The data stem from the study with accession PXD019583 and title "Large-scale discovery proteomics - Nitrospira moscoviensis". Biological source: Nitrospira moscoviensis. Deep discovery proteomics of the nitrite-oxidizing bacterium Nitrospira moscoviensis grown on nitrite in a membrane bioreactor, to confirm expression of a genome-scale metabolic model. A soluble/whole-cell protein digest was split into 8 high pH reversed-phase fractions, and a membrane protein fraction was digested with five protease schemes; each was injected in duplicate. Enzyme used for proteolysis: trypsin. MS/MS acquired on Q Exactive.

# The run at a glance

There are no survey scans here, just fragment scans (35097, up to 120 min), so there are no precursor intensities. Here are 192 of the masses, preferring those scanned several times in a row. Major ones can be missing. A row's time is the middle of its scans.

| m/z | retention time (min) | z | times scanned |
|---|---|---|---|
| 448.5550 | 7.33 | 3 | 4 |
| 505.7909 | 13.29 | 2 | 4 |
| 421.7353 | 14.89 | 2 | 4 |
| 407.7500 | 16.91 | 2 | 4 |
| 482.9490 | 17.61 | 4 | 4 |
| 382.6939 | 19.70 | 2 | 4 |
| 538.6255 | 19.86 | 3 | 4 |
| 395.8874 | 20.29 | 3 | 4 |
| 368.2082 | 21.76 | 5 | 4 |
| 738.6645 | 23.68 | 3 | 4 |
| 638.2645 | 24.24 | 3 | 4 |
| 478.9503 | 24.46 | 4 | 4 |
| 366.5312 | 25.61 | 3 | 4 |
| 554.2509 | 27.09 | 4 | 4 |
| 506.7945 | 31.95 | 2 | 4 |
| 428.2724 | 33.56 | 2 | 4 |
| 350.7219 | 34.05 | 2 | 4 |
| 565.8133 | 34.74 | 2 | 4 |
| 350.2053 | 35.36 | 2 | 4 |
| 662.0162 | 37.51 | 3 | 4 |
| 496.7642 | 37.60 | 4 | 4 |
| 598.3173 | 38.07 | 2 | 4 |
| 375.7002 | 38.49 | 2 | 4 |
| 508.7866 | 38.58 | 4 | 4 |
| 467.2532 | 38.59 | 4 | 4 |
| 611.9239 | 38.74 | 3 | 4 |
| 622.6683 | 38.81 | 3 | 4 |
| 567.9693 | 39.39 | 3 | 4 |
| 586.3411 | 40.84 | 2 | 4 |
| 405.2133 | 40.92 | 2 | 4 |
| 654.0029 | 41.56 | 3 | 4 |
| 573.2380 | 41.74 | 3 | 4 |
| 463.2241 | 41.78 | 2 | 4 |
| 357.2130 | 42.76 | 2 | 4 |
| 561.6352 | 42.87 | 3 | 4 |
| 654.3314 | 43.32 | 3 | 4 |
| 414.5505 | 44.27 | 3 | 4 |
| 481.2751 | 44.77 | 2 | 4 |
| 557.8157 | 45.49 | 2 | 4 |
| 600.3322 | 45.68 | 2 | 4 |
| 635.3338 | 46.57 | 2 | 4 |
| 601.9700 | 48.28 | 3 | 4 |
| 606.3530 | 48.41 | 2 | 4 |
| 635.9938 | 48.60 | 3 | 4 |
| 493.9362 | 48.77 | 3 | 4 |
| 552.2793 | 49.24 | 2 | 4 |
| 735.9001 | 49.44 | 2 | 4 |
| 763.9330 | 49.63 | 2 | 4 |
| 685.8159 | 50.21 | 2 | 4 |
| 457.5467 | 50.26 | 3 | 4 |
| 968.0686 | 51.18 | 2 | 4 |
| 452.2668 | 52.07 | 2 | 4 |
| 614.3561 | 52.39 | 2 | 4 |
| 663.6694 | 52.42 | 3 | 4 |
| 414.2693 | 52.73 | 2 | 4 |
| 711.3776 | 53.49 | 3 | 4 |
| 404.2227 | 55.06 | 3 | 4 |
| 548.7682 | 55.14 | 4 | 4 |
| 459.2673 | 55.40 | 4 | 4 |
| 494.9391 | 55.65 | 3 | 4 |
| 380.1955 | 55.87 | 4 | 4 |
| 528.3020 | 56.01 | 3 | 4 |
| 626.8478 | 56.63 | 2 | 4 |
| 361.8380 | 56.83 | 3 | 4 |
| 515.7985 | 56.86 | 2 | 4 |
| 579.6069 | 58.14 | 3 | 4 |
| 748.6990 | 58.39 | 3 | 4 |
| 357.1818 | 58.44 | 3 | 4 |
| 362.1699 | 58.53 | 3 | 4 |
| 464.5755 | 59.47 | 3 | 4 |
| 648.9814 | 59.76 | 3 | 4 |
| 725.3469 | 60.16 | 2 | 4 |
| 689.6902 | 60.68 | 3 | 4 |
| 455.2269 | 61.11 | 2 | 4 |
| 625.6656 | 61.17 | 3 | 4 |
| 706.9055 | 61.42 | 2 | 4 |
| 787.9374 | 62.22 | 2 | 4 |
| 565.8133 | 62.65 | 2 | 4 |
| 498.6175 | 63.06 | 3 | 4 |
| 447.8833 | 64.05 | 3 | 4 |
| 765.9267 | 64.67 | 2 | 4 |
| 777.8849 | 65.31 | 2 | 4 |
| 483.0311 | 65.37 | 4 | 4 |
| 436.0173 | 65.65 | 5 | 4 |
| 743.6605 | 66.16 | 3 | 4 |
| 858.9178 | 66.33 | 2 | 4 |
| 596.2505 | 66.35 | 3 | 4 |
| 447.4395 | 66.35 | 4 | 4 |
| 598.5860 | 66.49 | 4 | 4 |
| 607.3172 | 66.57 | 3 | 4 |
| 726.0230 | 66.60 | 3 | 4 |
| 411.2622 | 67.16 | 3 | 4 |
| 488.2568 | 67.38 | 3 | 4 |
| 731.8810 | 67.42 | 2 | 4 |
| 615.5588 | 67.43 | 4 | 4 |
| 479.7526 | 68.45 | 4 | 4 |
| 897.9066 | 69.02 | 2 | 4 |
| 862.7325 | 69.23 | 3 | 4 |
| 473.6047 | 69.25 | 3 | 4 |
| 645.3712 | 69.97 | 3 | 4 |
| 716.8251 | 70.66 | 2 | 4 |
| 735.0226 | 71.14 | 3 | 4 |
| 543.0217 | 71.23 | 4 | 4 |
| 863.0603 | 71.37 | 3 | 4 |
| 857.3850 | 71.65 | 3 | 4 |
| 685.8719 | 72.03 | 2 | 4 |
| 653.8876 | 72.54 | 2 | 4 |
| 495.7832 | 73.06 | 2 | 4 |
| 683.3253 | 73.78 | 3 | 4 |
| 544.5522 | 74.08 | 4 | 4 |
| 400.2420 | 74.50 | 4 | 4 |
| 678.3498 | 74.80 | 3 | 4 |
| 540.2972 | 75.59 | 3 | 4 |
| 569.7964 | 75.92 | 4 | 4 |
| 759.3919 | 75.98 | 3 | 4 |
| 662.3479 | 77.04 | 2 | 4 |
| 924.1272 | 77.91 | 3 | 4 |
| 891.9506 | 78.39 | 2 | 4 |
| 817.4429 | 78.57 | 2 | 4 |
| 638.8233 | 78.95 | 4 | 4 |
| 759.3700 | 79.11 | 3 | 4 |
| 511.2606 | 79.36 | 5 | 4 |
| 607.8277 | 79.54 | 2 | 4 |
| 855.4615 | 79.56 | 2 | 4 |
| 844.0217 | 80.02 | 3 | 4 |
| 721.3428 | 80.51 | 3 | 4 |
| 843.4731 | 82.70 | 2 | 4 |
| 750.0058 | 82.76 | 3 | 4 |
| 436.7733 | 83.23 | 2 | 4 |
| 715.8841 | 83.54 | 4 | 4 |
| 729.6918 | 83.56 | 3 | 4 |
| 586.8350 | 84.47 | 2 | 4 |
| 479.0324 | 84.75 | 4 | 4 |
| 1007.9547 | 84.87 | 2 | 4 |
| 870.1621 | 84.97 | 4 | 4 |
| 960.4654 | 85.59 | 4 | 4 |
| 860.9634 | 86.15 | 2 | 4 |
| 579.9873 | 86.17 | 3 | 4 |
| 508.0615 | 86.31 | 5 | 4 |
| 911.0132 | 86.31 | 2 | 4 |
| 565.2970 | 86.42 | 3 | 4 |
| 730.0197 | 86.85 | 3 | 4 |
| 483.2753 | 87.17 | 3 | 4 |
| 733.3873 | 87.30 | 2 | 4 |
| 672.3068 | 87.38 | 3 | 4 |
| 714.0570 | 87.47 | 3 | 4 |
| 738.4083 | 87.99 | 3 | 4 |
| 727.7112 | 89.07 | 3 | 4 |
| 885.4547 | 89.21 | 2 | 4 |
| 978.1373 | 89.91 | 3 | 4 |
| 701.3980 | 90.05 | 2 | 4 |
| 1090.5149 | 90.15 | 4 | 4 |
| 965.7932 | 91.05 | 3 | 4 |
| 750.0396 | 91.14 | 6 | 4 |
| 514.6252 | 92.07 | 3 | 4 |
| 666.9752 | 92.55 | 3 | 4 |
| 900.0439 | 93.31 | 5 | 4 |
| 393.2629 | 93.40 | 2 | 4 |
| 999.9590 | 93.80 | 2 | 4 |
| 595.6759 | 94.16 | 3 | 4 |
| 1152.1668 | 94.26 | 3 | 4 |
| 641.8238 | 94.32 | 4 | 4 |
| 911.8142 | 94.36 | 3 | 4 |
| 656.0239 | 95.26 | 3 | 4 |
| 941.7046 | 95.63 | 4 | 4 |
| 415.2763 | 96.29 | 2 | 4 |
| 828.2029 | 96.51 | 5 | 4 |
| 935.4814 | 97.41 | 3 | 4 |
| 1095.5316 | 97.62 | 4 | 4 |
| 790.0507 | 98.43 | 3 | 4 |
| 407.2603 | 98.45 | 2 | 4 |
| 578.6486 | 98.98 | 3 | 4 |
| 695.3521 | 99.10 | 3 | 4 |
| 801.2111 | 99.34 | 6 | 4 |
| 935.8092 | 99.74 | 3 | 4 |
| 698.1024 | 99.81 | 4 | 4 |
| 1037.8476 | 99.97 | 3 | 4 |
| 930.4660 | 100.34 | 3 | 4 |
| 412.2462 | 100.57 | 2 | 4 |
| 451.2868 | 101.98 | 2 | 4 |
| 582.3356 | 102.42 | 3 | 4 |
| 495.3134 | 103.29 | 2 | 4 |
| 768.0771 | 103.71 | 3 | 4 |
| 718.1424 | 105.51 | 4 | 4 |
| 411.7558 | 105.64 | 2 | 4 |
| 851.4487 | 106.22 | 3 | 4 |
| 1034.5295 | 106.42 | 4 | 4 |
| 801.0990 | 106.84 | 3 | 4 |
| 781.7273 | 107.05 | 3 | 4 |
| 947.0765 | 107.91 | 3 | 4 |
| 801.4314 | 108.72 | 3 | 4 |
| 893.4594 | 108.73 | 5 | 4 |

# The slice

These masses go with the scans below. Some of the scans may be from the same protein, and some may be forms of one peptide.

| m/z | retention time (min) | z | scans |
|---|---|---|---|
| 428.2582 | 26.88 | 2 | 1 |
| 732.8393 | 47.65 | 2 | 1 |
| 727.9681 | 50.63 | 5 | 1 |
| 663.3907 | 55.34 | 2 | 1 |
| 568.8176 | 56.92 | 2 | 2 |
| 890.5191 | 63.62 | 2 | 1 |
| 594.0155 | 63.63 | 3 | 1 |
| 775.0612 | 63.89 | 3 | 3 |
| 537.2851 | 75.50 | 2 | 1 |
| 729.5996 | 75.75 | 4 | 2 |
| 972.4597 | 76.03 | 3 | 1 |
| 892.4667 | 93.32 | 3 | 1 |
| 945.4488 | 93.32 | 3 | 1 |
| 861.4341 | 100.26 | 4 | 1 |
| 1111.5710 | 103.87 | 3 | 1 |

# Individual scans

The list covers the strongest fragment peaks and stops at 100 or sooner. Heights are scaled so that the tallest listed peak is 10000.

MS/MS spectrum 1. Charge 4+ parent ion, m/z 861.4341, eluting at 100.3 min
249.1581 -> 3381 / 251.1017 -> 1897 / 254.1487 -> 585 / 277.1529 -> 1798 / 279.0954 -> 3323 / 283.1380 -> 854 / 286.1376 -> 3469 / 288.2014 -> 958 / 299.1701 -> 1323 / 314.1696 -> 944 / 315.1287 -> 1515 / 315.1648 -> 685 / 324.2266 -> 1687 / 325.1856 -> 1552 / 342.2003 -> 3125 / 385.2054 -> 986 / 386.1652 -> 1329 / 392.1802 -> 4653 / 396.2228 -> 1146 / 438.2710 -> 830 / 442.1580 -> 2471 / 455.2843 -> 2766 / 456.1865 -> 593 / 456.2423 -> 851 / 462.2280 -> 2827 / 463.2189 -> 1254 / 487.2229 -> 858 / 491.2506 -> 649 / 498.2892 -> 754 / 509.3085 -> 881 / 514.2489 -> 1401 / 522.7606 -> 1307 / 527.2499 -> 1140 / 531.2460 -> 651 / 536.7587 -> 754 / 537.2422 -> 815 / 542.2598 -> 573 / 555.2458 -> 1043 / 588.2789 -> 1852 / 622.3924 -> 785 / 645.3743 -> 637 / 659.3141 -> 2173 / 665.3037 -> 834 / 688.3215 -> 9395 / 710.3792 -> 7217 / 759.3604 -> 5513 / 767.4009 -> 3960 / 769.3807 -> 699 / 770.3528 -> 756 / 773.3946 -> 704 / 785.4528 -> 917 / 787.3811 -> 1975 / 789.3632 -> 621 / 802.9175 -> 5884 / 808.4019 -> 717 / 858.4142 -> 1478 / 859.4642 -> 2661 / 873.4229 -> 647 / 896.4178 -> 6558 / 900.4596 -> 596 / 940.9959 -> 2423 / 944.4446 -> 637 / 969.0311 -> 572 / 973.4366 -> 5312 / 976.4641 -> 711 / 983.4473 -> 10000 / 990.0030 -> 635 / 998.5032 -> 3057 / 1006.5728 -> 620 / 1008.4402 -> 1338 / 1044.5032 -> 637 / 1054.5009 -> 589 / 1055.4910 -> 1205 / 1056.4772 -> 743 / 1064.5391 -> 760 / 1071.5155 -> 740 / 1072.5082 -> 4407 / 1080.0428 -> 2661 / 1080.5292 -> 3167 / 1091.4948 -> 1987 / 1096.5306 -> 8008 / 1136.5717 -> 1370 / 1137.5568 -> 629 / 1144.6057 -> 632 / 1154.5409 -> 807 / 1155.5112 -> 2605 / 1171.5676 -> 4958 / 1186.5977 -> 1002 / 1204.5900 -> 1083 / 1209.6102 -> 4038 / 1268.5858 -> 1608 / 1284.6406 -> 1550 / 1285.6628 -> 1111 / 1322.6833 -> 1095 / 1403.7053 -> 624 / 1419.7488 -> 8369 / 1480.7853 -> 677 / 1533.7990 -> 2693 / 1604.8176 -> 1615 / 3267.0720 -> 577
Identified fragments: 249.1581: internal-LY-CO; 251.1017: internal-YD-CO; 277.1529: internal-LY; 279.0954: internal-YD; 283.1380: internal-ANP; 286.1376: internal-ADV; 299.1701: internal-LAN; 314.1696: internal-DVV; 315.1287: internal-QAD; 315.1648: b3; 324.2266: internal-PLL; 325.1856: internal-NPL; 385.2054: internal-ADVV; 386.1652: internal-AQAD; 392.1802: internal-LYD; 396.2228: internal-LANP; 438.2710: internal-NPLL; 442.1580: internal-YDY; 462.2280: y4; 463.2189: internal-DYLA; 487.2229: b9++; 491.2506: internal-VLYD; 536.7587: b10++; 555.2458: internal-LYDY; 588.2789: b5; 659.3141: b6; 688.3215: y6; 710.3792: y13++; 759.3604: y7; 767.4009: y14++; 770.3528: b7-NH3; 787.3811: b7; 802.9175: y15++; 858.4142: b8; 859.4642: y16++; 896.4178: y8; 940.9959: y17++; 973.4366: b9; 983.4473: y9; 990.0030: y18-NH3++; 998.5032: y18++; 1044.5032: a10; 1054.5009: b10-H2O; 1055.4910: b10-NH3; 1071.5155: y19-NH3++; 1072.5082: b10; 1080.0428: y19++; 1096.5306: y10; 1136.5717: y20++; 1154.5409: b11-NH3; 1171.5676: b11; 1209.6102: y11; 1284.6406: b12; 1322.6833: y12; 1419.7488: y13; 1533.7990: y14; 1604.8176: y15
Putative peptide: GKEC(+57.02)LAQADVVLYDYLANPLLLSHAPESAER - very strong
Protein: uroporphyrinogen-III C-methyltransferase (hemD, A0A0K2GBE6)

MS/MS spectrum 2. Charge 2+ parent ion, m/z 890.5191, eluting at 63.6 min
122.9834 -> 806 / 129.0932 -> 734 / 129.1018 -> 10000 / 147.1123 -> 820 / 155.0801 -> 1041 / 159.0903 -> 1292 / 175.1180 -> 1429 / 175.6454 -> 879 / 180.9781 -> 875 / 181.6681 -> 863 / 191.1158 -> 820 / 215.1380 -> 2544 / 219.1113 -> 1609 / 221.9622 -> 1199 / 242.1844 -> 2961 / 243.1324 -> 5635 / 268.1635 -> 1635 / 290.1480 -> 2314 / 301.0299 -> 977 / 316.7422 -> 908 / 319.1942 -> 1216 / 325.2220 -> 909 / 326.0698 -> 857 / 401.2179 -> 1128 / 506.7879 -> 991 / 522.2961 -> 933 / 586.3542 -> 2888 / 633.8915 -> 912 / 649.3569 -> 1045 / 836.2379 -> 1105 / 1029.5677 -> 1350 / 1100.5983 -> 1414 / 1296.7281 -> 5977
Identified fragments: 129.1018: y1-H2O; 147.1123: y1; 215.1380: a2; 243.1324: b2; 268.1635: internal-PVA; 319.1942: y3; 325.2220: internal-KPV; 586.3542: y6; 1029.5677: y10; 1100.5983: y11; 1296.7281: y13
Putative peptide: ELLKPVAVAC(+57.02)IGPITAK - strong
Protein: uroporphyrinogen-III C-methyltransferase (hemD, A0A0K2GBE6)

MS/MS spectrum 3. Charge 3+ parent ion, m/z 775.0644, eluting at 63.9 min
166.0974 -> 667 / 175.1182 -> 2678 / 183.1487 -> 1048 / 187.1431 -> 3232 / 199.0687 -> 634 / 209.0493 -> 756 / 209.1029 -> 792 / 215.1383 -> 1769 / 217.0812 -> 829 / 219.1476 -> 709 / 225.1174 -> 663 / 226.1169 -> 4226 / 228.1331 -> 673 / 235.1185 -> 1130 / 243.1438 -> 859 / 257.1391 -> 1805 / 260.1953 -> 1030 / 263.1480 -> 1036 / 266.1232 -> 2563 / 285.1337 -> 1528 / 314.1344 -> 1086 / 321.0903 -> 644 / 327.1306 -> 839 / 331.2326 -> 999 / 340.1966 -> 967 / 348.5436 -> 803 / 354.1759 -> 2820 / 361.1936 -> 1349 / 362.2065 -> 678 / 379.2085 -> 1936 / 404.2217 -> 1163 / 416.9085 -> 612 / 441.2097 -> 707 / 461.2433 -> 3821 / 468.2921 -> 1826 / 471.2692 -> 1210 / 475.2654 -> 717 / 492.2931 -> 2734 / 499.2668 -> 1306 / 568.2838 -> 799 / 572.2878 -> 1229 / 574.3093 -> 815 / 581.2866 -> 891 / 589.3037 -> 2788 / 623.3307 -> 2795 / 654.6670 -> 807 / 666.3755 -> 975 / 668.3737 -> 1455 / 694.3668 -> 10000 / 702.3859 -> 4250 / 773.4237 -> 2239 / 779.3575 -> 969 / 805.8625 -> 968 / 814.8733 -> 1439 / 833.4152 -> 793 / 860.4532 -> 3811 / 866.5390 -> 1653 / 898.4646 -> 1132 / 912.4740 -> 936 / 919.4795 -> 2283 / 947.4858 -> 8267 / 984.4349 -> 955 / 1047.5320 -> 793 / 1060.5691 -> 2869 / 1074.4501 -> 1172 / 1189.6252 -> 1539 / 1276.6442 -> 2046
Identified fragments: 175.1182: y1; 199.0687: internal-SE-H2O; 217.0812: internal-SE; 226.1169: internal-PQ; 266.1232: b2; 354.1759: internal-PQQ; 361.1936: b3-H2O; 379.2085: b3; 404.2217: y4; 441.2097: internal-PQQS; 461.2433: y5; 475.2654: b4-NH3; 492.2931: b4; 589.3037: y6; 623.3307: b5; 666.3755: a6; 694.3668: b6; 702.3859: y7; 773.4237: y8; 860.4532: y9; 919.4795: b8; 947.4858: y10; 1047.5320: b9; 1060.5691: y11; 1276.6442: y13
Putative peptide: HQLIMAPQQSELSSALQGGATR - very strong
Protein: Lipoprotein (NITMOv2_3025, A0A0K2GEQ2)

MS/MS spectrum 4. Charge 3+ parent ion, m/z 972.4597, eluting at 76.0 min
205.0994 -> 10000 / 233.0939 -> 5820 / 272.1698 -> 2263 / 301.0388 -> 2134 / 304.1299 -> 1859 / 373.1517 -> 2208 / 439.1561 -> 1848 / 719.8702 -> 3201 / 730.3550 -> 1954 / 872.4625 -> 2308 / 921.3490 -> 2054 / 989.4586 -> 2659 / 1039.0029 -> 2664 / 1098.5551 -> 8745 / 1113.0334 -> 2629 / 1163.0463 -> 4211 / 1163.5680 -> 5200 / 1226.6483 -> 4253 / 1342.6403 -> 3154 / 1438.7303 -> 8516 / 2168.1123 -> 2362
Identified fragments: 205.0994: a2; 233.0939: b2; 272.1698: y2; 304.1299: b3; 373.1517: b4-H2O; 439.1561: internal-GHED; 719.8702: y12++; 872.4625: y7; 989.4586: y17++; 1039.0029: y18++; 1098.5551: y9; 1163.0463: y20++; 1226.6483: y10; 1438.7303: y12
Putative peptide: TMASTVTFVTGHEDPDKPETALEWPR - strong
Protein: uroporphyrinogen-III C-methyltransferase (hemD, A0A0K2GBE6)

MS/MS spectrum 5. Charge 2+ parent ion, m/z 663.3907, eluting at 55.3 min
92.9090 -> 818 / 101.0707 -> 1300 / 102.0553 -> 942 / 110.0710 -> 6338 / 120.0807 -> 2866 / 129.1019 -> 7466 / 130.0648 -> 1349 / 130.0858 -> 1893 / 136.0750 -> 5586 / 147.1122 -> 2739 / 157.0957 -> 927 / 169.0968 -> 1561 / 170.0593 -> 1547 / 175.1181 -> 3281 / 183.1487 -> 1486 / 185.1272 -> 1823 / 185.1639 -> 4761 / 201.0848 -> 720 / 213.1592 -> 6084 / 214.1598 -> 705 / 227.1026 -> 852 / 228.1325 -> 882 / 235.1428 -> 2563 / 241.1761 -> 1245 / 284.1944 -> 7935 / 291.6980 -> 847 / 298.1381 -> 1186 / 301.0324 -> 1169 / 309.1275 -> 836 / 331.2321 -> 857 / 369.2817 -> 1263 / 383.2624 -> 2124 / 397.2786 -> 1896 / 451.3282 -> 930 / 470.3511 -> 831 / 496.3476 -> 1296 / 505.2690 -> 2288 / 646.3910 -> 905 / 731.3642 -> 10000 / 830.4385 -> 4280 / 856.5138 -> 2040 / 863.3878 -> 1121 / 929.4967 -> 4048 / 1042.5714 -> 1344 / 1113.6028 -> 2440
Identified fragments: 102.0553: imm E; 175.1181: y1; 185.1272: internal-AL; 185.1639: a2; 201.0848: internal-EA; 213.1592: b2; 214.1598: b2 13C; 227.1026: internal-PE; 284.1944: b3; 298.1381: internal-PEA; 369.2817: a4; 383.2624: internal-VALV; 397.2786: b4; 496.3476: b5; 505.2690: y5; 731.3642: y7; 830.4385: y8; 929.4967: y9; 1042.5714: y10; 1113.6028: y11
Putative peptide: LVALVVPEASATR - very strong
Protein: AMP-dependent synthetase and ligase (NITMOv2_2743, A0A0K2GDX8)

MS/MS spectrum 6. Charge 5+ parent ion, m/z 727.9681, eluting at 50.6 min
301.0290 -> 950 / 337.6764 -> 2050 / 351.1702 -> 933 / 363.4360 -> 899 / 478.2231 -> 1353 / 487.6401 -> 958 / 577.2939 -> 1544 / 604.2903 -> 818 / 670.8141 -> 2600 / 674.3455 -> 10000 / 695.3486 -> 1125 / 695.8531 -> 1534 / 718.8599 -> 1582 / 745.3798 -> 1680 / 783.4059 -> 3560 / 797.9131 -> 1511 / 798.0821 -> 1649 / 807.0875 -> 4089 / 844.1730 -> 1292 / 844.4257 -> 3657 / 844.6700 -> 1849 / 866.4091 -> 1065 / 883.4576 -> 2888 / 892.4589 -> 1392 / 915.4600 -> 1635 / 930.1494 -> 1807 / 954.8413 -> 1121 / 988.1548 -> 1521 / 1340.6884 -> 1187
Identified fragments: 337.6764: y6++; 478.2231: y4; 577.2939: y5; 674.3455: y6; 745.3798: y7; 783.4059: b22+++; 807.0875: b23+++; 1340.6884: b13
Putative peptide: FLADARPAAQIADRRPTSPSPEAPTGN(+0.98)TAPVESSR picked at isotope +1 - very weak; FLADARPAAQIADRRPTSPSPEAPTGNTAPVESSR picked at isotope +2 - very weak
Protein: Lipoprotein (NITMOv2_3025, A0A0K2GEQ2), if the peptide is right

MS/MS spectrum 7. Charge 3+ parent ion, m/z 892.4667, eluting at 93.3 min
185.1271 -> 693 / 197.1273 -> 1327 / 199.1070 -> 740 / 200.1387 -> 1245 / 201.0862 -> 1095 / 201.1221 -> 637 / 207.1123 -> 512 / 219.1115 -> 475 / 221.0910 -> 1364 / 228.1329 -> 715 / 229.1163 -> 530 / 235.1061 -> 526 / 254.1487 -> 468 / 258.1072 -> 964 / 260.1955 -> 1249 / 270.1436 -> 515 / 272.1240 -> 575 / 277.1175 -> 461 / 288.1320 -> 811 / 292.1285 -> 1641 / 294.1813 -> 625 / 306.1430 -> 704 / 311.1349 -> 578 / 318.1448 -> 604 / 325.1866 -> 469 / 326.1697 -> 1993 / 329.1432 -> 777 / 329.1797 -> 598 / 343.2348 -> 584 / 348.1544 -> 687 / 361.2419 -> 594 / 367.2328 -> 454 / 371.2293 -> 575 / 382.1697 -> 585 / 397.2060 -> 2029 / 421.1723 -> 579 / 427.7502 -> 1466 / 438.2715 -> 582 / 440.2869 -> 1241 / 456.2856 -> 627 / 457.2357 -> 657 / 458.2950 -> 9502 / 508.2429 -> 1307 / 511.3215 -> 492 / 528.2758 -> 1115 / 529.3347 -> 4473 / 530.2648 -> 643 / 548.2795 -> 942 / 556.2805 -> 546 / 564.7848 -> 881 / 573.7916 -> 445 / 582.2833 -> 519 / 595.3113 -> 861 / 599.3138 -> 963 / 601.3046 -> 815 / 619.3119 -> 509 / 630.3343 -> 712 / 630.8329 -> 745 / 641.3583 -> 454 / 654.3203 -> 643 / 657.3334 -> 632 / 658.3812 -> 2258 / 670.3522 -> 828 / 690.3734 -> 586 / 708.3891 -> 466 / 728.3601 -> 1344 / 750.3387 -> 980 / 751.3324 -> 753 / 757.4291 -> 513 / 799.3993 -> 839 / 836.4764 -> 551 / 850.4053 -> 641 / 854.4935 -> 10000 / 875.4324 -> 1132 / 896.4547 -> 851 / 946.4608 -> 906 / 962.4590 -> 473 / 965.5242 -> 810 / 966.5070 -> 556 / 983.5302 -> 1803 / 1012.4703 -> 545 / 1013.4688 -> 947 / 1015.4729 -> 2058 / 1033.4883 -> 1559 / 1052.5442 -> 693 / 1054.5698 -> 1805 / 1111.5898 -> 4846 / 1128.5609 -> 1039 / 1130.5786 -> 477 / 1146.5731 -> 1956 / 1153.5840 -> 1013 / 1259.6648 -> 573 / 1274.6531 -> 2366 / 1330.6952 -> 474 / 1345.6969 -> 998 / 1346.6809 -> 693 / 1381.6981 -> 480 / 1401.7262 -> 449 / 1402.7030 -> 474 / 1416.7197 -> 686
Identified fragments: 185.1271: internal-LA; 197.1273: internal-PV; 199.1070: internal-PT; 200.1387: b2; 201.0862: internal-AE; 201.1221: internal-SL; 207.1123: internal-AY-CO; 219.1115: internal-FA; 221.0910: internal-YG; 229.1163: internal-VE; 235.1061: internal-AY; 258.1072: internal-EQ; 260.1955: y2; 270.1436: internal-APT; 272.1240: internal-AAE; 277.1175: internal-EF; 288.1320: internal-FAS-H2O; 292.1285: internal-AYG; 306.1430: internal-FAS; 311.1349: internal-EQA-H2O; 326.1697: internal-EPV; 329.1432: internal-EQA; 329.1797: b3; 343.2348: y3-H2O; 348.1544: internal-AEF; 361.2419: y3; 397.2060: internal-AEPV; 421.1723: internal-YGAE; 427.7502: y8++; 440.2869: y4-H2O; 457.2357: b4; 458.2950: y4; 508.2429: b10-H2O++; 511.3215: y5-H2O; 528.2758: b5; 529.3347: y5; 564.7848: b11-H2O++; 573.7916: b11++; 582.2833: b6-NH3; 599.3138: b6; 630.3343: b12++; 630.8329: b12++ 13C; 641.3583: y6-NH3; 657.3334: b13-NH3++; 658.3812: y6; 728.3601: b7; 757.4291: y7; 836.4764: y8-H2O; 854.4935: y8; 875.4324: b8; 946.4608: b9; 965.5242: y9-H2O; 966.5070: y9-NH3; 983.5302: y9; 1015.4729: b10-H2O; 1033.4883: b10; 1054.5698: y10; 1111.5898: y11; 1128.5609: b11-H2O; 1146.5731: b11; 1259.6648: b12; 1274.6531: y12; 1330.6952: b13; 1345.6969: y13; 1401.7262: b14; 1416.7197: y14
Putative peptide: AKEQAAEFASLLAAYGAEPVEAPTIK - very strong
Protein: uroporphyrinogen-III C-methyltransferase (hemD, A0A0K2GBE6)

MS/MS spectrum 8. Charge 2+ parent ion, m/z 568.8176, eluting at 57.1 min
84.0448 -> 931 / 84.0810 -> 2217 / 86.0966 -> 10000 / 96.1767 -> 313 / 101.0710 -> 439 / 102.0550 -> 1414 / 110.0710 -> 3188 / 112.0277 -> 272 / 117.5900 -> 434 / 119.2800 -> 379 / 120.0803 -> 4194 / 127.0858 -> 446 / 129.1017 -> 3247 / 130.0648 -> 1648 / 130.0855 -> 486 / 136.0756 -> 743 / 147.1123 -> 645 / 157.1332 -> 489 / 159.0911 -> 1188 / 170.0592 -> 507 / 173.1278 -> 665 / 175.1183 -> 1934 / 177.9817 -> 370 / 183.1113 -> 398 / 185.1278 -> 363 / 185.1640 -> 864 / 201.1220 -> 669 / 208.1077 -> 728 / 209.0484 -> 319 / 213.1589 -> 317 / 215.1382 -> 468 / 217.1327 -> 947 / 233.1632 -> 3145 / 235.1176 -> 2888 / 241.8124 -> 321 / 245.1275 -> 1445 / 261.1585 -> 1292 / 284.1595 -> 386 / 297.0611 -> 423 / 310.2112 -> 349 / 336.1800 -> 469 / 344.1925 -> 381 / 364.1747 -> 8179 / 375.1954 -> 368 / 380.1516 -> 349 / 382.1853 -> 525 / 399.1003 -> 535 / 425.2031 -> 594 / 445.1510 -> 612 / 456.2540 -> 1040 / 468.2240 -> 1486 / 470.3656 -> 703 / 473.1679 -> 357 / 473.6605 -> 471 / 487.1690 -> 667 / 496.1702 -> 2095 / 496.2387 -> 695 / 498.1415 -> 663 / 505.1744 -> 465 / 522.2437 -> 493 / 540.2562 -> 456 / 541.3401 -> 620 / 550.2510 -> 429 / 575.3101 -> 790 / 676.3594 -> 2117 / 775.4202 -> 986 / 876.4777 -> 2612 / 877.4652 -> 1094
Identified fragments: 84.0448: imm E-H2O; 86.0966: imm L/I; 102.0550: imm E; 120.0803: imm F; 175.1183: y1; 233.1632: a2; 261.1585: b2; 344.1925: b3-H2O; 375.1954: y3; 575.3101: y5; 676.3594: y6; 775.4202: y7; 876.4777: y8
Putative peptide: IFTVTSLAER - very strong
Protein: AMP-dependent synthetase and ligase (NITMOv2_2743, A0A0K2GDX8)

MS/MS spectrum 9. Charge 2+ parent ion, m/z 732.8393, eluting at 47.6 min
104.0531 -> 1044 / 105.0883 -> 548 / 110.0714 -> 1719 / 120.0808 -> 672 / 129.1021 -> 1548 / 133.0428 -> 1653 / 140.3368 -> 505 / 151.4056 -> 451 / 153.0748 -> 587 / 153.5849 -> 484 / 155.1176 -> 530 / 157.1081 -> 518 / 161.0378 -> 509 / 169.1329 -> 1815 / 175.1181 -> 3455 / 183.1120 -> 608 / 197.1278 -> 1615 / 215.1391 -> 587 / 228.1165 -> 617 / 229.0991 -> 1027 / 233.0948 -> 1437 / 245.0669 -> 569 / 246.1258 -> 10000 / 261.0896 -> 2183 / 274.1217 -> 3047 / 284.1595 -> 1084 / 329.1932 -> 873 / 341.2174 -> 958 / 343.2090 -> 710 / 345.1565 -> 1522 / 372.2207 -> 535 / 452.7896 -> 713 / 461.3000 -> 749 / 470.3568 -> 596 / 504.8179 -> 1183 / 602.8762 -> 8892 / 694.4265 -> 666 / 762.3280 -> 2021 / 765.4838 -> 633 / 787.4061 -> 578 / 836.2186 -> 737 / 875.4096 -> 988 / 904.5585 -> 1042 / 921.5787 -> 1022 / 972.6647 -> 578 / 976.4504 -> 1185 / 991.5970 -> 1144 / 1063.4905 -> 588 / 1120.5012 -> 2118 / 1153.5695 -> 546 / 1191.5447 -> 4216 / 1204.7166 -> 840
Identified fragments: 133.0428: a1; 157.1081: y1-H2O; 175.1181: y1; 246.1258: a2; 274.1217: b2; 329.1932: y3; 345.1565: b3; 762.3280: y6; 875.4096: y7; 976.4504: y8; 1063.4905: y9; 1120.5012: y10; 1191.5447: y11
Putative peptide: C(+57.02)LAGSTIC(+57.02)C(+57.02)IGPR - very strong
Protein: uroporphyrinogen-III C-methyltransferase (hemD, A0A0K2GBE6)

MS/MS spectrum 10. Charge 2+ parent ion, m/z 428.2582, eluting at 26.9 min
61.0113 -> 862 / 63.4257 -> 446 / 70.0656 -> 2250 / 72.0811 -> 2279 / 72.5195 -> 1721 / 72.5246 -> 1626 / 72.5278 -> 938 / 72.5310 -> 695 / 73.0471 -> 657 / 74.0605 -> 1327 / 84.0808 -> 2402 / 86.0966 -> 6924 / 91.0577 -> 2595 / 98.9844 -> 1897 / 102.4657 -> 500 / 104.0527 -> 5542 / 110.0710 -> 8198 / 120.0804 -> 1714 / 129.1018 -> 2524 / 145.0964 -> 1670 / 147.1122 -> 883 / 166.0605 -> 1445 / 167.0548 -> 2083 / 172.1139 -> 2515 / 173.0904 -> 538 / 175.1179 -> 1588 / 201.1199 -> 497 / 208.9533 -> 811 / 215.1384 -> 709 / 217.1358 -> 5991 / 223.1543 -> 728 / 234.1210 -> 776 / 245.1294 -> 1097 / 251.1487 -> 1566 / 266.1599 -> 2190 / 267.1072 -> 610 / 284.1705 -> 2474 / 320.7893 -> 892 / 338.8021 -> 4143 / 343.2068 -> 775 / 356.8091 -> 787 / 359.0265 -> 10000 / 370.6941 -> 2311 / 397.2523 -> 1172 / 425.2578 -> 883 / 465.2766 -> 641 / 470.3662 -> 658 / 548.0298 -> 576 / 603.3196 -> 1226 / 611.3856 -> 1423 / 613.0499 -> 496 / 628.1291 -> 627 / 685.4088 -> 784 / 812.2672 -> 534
Identified fragments: 74.0605: imm T; 84.0808: imm K-NH3; 86.0966: imm L/I; 104.0527: imm M; 110.0710: imm H; 129.1018: y1-H2O; 147.1122: y1; 217.1358: a2; 245.1294: b2; 266.1599: y2-H2O; 284.1705: y2; 397.2523: y3; 465.2766: internal-TLIH; 611.3856: y5
Putative peptide: MLTLIHK - strong
Protein: Uncharacterized protein (NITMOv2_4848, A0A0K2GJU9)

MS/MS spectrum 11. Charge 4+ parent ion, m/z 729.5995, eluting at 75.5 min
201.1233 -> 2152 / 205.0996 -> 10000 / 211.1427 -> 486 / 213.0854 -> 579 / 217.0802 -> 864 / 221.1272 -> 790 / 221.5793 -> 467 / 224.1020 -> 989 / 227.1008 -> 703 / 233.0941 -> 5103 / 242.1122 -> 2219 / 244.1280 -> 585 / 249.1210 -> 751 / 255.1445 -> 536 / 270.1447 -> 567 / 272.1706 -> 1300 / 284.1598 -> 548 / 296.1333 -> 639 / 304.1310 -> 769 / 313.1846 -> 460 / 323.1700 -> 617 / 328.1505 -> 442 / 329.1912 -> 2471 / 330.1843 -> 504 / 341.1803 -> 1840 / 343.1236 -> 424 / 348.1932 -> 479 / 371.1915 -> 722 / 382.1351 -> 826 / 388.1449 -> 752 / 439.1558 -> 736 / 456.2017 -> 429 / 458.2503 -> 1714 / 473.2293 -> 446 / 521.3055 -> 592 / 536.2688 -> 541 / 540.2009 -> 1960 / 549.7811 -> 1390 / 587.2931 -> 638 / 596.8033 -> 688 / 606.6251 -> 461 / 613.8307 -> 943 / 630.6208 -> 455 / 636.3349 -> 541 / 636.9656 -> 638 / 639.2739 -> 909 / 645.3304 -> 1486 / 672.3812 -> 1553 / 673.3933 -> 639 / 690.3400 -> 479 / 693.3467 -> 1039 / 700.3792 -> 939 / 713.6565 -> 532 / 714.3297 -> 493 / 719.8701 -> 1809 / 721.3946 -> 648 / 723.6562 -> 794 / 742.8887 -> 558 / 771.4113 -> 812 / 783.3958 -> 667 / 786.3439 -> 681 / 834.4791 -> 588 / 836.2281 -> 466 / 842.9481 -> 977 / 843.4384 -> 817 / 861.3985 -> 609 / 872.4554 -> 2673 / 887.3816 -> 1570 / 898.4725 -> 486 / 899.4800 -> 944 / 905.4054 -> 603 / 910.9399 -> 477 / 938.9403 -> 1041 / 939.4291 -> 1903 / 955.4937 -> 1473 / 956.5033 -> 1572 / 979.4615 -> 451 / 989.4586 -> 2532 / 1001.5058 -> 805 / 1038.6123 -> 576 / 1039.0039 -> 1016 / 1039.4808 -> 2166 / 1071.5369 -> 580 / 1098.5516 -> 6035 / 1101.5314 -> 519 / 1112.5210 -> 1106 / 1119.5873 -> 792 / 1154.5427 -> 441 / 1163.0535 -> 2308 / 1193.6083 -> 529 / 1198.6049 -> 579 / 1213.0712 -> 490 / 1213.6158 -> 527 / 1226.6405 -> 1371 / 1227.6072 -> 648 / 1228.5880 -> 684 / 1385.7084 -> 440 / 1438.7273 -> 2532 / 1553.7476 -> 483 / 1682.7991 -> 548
The same neutral mass as scan 4, in a different charge state and at about the same time. The peaks in common include scan 4's y7, y9, y10, y12, y12++, y17++, y18++ and y20++.
Identified fragments: 201.1233: internal-TV; 205.0996: a2; 213.0854: internal-DP; 221.1272: internal-TF-CO; 227.1008: internal-PE; 233.0941: b2; 244.1280: internal-DK; 249.1210: internal-TF; 255.1445: y2-NH3; 272.1706: y2; 296.1333: internal-TGH; 304.1310: b3; 328.1505: internal-PET; 341.1803: internal-PDK; 348.1932: internal-VTF; 382.1351: internal-HED; 439.1558: internal-GHED; 458.2503: y3; 549.7811: y9++; 587.2931: y4; 606.6251: b17+++; 613.8307: y10++; 700.3792: y5; 719.8701: y12++; 771.4113: y6; 872.4554: y7; 938.9403: y16++; 989.4586: y17++; 1001.5058: y8; 1039.0039: y18++; 1098.5516: y9; 1112.5210: y19++; 1154.5427: y20-NH3++; 1163.0535: y20++; 1226.6405: y10; 1438.7273: y12; 1553.7476: y13; 1682.7991: y14
Putative peptide: TMASTVTFVTGHEDPDKPETALEWPR - very strong
Protein: uroporphyrinogen-III C-methyltransferase (hemD, A0A0K2GBE6)

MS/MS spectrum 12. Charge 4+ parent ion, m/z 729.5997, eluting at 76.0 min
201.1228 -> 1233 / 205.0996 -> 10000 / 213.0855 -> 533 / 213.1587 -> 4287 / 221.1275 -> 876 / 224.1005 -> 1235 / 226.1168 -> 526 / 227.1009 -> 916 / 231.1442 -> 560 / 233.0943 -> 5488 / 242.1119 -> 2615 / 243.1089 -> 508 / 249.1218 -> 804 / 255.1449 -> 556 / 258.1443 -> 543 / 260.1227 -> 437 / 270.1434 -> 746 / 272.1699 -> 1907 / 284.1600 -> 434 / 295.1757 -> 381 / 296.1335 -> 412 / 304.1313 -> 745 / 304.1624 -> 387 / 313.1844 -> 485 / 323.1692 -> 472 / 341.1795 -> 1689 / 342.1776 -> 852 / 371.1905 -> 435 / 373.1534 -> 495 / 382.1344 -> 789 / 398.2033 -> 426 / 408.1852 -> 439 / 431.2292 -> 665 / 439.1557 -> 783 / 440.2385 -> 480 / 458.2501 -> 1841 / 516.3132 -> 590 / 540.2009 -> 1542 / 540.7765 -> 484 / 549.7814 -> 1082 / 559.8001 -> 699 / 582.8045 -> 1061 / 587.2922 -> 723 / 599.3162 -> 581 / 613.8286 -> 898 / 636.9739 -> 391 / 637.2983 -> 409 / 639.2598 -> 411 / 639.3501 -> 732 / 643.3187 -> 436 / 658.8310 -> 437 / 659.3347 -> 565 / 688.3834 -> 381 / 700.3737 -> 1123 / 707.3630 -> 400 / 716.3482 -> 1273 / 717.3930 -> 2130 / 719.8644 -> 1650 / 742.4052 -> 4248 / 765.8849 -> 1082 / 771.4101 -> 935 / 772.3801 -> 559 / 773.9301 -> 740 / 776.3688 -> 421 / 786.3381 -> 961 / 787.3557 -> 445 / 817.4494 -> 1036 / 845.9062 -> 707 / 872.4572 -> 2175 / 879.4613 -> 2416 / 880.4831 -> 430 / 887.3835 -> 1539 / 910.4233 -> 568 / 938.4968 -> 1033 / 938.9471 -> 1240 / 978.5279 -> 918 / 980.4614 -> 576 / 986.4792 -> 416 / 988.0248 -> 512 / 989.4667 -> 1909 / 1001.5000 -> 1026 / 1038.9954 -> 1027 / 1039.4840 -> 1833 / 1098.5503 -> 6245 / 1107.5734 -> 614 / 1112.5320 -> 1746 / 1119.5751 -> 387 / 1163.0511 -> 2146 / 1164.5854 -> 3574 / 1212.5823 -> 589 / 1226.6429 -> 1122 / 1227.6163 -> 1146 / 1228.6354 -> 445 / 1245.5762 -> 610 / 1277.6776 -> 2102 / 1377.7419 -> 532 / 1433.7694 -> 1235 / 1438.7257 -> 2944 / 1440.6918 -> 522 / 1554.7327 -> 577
Same precursor as scan 11 and at about the same time. Shared peaks include scan 11's y10++, y12, y12++, y16++, y17++, y18++, y19++ and y20++.
Identified fragments: 201.1228: internal-TV; 205.0996: a2; 213.0855: internal-DP; 221.1275: internal-TF-CO; 227.1009: internal-PE; 233.0943: b2; 242.1119: internal-AST-H2O; 249.1218: internal-TF; 255.1449: y2-NH3; 258.1443: internal-VTG; 260.1227: internal-AST; 272.1699: y2; 296.1335: internal-TGH; 304.1313: b3; 341.1795: internal-PDK; 342.1776: y5-NH3++; 373.1534: b4-H2O; 382.1344: internal-HED; 439.1557: internal-GHED; 440.2385: y3-H2O; 458.2501: y3; 540.7765: y9-H2O++; 549.7814: y9++; 587.2922: y4; 613.8286: y10++; 700.3737: y5; 719.8644: y12++; 771.4101: y6; 872.4572: y7; 910.4233: y15++; 938.9471: y16++; 980.4614: y17-H2O++; 989.4667: y17++; 1001.5000: y8; 1038.9954: y18++; 1098.5503: y9; 1112.5320: y19++; 1163.0511: y20++; 1212.5823: y21++; 1226.6429: y10; 1438.7257: y12
Putative peptide: TMASTVTFVTGHEDPDKPETALEWPR - very strong
Protein: uroporphyrinogen-III C-methyltransferase (hemD, A0A0K2GBE6)
Likely interfering peptide: IVVGGQSLGVIGEVHPEVLER [z=3] - 213.1587: b2; 304.1624: y2; 516.3132: y4; 742.4052: y6; 879.4613: y7; 978.5279: y8; 1107.5734: y9; 1277.6776: y11; 1433.7694: y13

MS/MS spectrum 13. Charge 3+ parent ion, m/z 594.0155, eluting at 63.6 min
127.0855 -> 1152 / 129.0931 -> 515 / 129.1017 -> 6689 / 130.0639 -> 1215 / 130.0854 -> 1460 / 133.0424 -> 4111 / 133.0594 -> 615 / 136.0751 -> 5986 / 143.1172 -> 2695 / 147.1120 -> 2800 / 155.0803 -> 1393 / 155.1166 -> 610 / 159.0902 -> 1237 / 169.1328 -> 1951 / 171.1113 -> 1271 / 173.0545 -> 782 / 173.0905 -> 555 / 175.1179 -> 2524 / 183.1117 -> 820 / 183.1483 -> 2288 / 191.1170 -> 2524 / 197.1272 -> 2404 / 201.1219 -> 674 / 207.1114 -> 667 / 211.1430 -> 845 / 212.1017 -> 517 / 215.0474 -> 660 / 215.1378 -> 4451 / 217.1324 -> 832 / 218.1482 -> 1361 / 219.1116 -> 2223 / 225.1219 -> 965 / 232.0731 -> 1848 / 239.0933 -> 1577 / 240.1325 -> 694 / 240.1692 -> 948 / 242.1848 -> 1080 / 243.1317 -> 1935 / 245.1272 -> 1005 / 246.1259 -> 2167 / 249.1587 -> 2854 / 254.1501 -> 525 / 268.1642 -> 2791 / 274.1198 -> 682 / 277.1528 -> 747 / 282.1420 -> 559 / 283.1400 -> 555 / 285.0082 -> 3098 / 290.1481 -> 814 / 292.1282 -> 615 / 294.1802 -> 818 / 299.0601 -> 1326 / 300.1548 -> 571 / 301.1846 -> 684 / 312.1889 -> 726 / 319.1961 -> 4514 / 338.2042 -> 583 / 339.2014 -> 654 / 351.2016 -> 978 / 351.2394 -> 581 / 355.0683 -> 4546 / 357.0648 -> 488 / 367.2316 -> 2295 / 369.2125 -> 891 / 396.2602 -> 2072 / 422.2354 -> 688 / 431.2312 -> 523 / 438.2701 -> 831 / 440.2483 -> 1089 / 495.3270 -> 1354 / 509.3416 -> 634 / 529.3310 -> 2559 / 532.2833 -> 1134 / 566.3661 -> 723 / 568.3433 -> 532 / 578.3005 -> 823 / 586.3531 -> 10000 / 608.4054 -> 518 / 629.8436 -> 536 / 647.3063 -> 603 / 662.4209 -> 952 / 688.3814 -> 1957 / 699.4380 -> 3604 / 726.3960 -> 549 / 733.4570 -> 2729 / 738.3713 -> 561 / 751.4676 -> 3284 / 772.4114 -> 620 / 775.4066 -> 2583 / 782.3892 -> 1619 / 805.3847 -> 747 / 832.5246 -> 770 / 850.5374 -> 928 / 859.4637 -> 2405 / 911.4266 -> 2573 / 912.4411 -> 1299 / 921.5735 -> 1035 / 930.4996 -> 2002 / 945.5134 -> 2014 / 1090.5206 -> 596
The same neutral mass as scan 2, at another charge and at about the same time. Shared peaks include that scan's b2, y1, y3 and y6.
Identified fragments: 129.1017: y1-H2O; 130.0854: y1-NH3; 133.0424: imm C(cam); 147.1120: y1; 201.1219: y2-NH3; 215.1378: a2; 218.1482: y2; 225.1219: b2-H2O; 243.1317: b2; 268.1642: internal-PVA; 294.1802: internal-PIT-H2O; 301.1846: y3-H2O; 312.1889: internal-PIT; 319.1961: y3; 338.2042: b3-H2O; 367.2316: b7-H2O++; 369.2125: internal-GPIT; 396.2602: internal-KPVA; 438.2701: internal-PVAVA; 529.3310: y5; 568.3433: y6-H2O; 586.3531: y6; 662.4209: b6-H2O; 699.4380: y7; 733.4570: b7-H2O; 751.4676: b7; 832.5246: b8-H2O; 850.5374: b8; 859.4637: y8; 921.5735: b9; 930.4996: y9
Putative peptide: ELLKPVAVAC(+57.02)IGPITAK - very strong
Protein: uroporphyrinogen-III C-methyltransferase (hemD, A0A0K2GBE6)

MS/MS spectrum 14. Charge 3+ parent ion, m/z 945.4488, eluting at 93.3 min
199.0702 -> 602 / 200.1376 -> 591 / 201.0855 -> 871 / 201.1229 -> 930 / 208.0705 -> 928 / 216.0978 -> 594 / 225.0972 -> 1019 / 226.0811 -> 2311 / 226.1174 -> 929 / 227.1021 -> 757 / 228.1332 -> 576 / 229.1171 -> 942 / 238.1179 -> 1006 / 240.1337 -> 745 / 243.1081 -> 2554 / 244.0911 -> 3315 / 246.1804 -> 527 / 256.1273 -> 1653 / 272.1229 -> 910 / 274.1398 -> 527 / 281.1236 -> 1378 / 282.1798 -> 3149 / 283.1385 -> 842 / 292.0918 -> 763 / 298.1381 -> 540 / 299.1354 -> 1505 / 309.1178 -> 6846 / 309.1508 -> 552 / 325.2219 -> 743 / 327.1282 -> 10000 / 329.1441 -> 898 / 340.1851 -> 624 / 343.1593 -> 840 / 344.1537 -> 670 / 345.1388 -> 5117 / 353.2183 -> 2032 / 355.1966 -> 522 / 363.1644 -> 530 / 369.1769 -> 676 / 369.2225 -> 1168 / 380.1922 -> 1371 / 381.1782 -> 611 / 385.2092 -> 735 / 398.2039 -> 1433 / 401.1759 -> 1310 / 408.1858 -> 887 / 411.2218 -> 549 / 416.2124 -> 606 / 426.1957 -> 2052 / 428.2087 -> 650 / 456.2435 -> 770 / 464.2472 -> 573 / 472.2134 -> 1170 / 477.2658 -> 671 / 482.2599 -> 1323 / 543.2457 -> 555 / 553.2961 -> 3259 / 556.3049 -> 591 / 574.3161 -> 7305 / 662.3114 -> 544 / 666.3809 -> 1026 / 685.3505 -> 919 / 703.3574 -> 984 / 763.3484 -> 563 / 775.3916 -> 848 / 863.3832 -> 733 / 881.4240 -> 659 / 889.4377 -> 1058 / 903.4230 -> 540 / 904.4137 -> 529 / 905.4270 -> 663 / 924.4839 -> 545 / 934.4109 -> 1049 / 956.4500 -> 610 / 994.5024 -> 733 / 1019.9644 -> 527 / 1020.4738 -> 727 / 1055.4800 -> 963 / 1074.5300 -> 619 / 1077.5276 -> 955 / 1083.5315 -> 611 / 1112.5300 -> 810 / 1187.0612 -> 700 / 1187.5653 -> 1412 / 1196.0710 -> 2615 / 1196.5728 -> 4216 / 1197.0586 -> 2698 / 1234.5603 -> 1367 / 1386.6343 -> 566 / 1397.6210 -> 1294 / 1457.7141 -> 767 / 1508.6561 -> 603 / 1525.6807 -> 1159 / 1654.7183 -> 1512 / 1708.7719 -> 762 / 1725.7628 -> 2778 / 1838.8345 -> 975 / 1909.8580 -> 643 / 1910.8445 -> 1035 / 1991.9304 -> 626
Identified fragments: 216.0978: a2; 225.0972: y2-H2O; 226.0811: b2-H2O; 243.1081: y2; 244.0911: b2; 272.1229: internal-AEA; 282.1798: internal-PAL; 327.1282: b3-H2O; 329.1441: internal-AEQ; 344.1537: y3; 345.1388: b3; 353.2183: internal-PALA; 385.2092: internal-ALAE; 401.1759: y4; 426.1957: b4-H2O; 472.2134: y5; 482.2599: internal-PALAE; 543.2457: y6; 553.2961: internal-PALAEA; 763.3484: y14++; 863.3832: y16++; 934.4109: y9; 1019.9644: y19++; 1020.4738: y19++ 13C; 1055.4800: y20++; 1187.0612: y23-H2O++; 1187.5653: y23-NH3++; 1196.0710: y23++; 1196.5728: y23++ 13C; 1234.5603: y12; 1397.6210: y13; 1508.6561: y14-NH3; 1525.6807: y14; 1654.7183: y15; 1725.7628: y16; 1838.8345: y17; 1909.8580: y18
Putative peptide: ENTVPALAEAIAEQYGSRPYMAAGTHS - very strong
Protein: uroporphyrinogen-III C-methyltransferase (hemD, A0A0K2GBE6)

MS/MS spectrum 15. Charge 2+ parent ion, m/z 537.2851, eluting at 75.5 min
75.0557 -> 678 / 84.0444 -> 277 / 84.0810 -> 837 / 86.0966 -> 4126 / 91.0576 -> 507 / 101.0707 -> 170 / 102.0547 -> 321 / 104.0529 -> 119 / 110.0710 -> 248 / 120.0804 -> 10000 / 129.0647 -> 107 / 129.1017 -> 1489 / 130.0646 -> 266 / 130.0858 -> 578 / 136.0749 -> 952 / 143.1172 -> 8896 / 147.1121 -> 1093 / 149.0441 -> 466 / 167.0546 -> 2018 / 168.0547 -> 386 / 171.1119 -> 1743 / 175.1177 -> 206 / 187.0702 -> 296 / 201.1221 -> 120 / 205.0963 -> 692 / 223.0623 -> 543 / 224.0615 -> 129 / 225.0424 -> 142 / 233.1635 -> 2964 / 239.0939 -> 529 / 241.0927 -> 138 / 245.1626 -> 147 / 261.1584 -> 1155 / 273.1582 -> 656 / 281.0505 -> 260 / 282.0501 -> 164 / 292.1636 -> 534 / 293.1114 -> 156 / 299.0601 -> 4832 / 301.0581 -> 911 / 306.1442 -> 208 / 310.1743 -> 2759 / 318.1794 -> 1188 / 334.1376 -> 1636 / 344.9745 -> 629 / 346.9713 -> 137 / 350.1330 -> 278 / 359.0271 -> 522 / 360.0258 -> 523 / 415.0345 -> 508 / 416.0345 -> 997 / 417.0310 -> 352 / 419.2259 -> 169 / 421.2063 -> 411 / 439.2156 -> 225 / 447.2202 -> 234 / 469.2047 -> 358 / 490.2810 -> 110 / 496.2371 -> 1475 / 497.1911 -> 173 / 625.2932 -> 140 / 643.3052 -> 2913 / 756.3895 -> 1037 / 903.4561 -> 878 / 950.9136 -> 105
Identified fragments: 84.0444: imm E-H2O; 84.0810: imm K-NH3; 86.0966: imm L/I; 102.0547: imm E; 120.0804: imm F; 129.1017: y1-H2O; 130.0858: y1-NH3; 136.0749: imm Y; 143.1172: a2; 147.1121: y1; 171.1119: b2; 187.0702: internal-GE; 205.0963: internal-FG; 233.1635: internal-IF-CO; 261.1584: internal-IF; 292.1636: y2-H2O; 293.1114: internal-EY; 310.1743: y2; 318.1794: b3; 334.1376: internal-FGE; 350.1330: internal-GEY; 421.2063: y3-H2O; 439.2156: y3; 447.2202: internal-LFGE; 496.2371: y4; 625.2932: y5-H2O; 643.3052: y5; 756.3895: y6; 903.4561: y7
Putative peptide: GIFLFGEYK - very strong
Protein: Outer membrane protein beta-barrel domain-containing protein (NITMOv2_4554, A0A0K2GJ06)

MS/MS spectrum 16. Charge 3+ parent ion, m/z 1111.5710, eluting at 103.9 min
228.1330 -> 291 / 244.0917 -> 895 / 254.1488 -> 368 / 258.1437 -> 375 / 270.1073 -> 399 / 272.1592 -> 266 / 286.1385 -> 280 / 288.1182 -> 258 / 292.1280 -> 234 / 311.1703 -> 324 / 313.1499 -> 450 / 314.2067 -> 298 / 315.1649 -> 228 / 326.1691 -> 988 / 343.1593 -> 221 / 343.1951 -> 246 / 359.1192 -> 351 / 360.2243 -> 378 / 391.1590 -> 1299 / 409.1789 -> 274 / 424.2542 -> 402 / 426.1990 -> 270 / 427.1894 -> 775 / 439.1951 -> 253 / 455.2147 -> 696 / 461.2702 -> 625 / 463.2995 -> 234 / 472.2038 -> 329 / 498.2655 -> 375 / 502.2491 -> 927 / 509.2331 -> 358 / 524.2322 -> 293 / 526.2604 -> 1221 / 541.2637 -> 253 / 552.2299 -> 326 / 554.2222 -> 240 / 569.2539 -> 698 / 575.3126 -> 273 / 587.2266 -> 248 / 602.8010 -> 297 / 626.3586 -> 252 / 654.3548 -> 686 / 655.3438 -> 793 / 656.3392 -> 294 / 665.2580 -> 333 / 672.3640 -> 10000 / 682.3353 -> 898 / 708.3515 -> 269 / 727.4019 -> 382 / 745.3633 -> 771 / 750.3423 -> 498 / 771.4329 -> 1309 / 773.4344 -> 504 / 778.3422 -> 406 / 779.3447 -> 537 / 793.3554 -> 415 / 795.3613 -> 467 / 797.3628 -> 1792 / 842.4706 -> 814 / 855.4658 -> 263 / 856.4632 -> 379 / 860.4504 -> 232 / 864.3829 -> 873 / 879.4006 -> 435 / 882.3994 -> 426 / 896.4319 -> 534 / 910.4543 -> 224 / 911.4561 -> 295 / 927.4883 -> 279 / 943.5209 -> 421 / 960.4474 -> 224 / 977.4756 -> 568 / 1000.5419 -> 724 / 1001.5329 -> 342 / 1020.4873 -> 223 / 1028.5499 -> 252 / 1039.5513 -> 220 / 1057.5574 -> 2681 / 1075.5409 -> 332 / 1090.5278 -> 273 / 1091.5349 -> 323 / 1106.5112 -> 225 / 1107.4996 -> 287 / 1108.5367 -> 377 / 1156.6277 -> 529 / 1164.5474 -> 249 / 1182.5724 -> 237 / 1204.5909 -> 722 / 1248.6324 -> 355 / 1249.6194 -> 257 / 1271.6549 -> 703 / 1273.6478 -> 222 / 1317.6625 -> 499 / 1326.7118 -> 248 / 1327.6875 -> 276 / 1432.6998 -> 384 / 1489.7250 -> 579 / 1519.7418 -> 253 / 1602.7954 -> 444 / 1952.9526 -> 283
Identified fragments: 228.1330: internal-NL; 244.0917: b2; 254.1488: internal-ALS-H2O; 272.1592: internal-ALS; 292.1280: internal-YGA; 311.1703: internal-VPN; 313.1499: internal-PNT; 314.2067: internal-LSI; 315.1649: internal-TNV; 326.1691: internal-PID; 343.1593: internal-NLD; 343.1951: y3-NH3; 359.1192: internal-DEN; 360.2243: y3; 391.1590: b3; 427.1894: internal-PNTN; 439.1951: internal-FYGA; 455.2147: internal-PIDE; 461.2702: y4; 472.2038: internal-IDEN; 526.2604: internal-PNTNV; 554.2222: b4; 569.2539: internal-PIDEN; 575.3126: y5; 654.3548: y6-H2O; 655.3438: y6-NH3; 665.2580: b6-NH3; 672.3640: y6; 682.3353: internal-PIDENL; 771.4329: y7; 778.3422: b7-NH3; 779.3447: b7-NH3 13C; 795.3613: b7; 842.4706: y8; 864.3829: b8-H2O; 882.3994: b8; 943.5209: y9; 977.4756: b9-H2O; 1000.5419: y10; 1039.5513: y11-H2O; 1057.5574: y11; 1075.5409: y21-NH3++; 1091.5349: b10-NH3; 1156.6277: y12; 1248.6324: b12-H2O; 1271.6549: y13
Putative peptide: NEFYGALSILGTIPIDENLDVGGTAVPNTNVK picked at isotope +1 - very strong
Protein: Outer membrane protein beta-barrel domain-containing protein (NITMOv2_4554, A0A0K2GJ06)

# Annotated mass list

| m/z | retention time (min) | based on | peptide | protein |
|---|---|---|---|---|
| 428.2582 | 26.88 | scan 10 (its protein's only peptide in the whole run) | MLTLIHK | Uncharacterized protein (A0A0K2GJU9) (rests on one peptide) |
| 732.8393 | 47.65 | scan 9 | C(+57.02)LAGSTIC(+57.02)C(+57.02)IGPR | hemD |
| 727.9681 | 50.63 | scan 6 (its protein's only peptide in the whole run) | FLADARPAAQIADRRPTSPSPEAPTGN(+0.98)TAPVESSR picked at isotope +1 (only a guess) | Lipoprotein (A0A0K2GEQ2), if the peptide is right (rests on one peptide) |
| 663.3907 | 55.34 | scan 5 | LVALVVPEASATR | AMP-dependent synthetase and ligase (A0A0K2GDX8) |
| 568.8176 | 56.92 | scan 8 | IFTVTSLAER | AMP-dependent synthetase and ligase (A0A0K2GDX8) |
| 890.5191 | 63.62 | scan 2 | ELLKPVAVAC(+57.02)IGPITAK | hemD |
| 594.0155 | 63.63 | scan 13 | ELLKPVAVAC(+57.02)IGPITAK | hemD |
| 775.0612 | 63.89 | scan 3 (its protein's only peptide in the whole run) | HQLIMAPQQSELSSALQGGATR | Lipoprotein (A0A0K2GEQ2) (rests on one peptide) |
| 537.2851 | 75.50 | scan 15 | GIFLFGEYK | Outer membrane protein beta-barrel domain-containing protein (A0A0K2GJ06) |
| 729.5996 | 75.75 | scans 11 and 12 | TMASTVTFVTGHEDPDKPETALEWPR | hemD |
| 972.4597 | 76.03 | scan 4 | TMASTVTFVTGHEDPDKPETALEWPR | hemD |
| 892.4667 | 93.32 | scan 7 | AKEQAAEFASLLAAYGAEPVEAPTIK | hemD |
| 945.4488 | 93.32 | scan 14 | ENTVPALAEAIAEQYGSRPYMAAGTHS | hemD |
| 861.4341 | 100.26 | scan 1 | GKEC(+57.02)LAQADVVLYDYLANPLLLSHAPESAER | hemD |
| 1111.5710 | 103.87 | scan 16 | NEFYGALSILGTIPIDENLDVGGTAVPNTNVK picked at isotope +1 | Outer membrane protein beta-barrel domain-containing protein (A0A0K2GJ06) |

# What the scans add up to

- Scans 1, 2, 4, 7, 9, 11, 12, 13 and 14: 6 peptides of uroporphyrinogen-III C-methyltransferase (hemD, A0A0K2GBE6). These scans cover residues 27-57, 140-165, 266-291, 338-350, 464-480 and 495-521 of its 521 residues.
- Scans 5 and 8: 2 peptides of AMP-dependent synthetase and ligase (NITMOv2_2743, A0A0K2GDX8). These scans cover residues 112-121 and 479-491 of its 900 residues.
- Scans 15 and 16: 2 peptides of Outer membrane protein beta-barrel domain-containing protein (NITMOv2_4554, A0A0K2GJ06). These scans cover residues 46-77 and 188-196 of its 233 residues.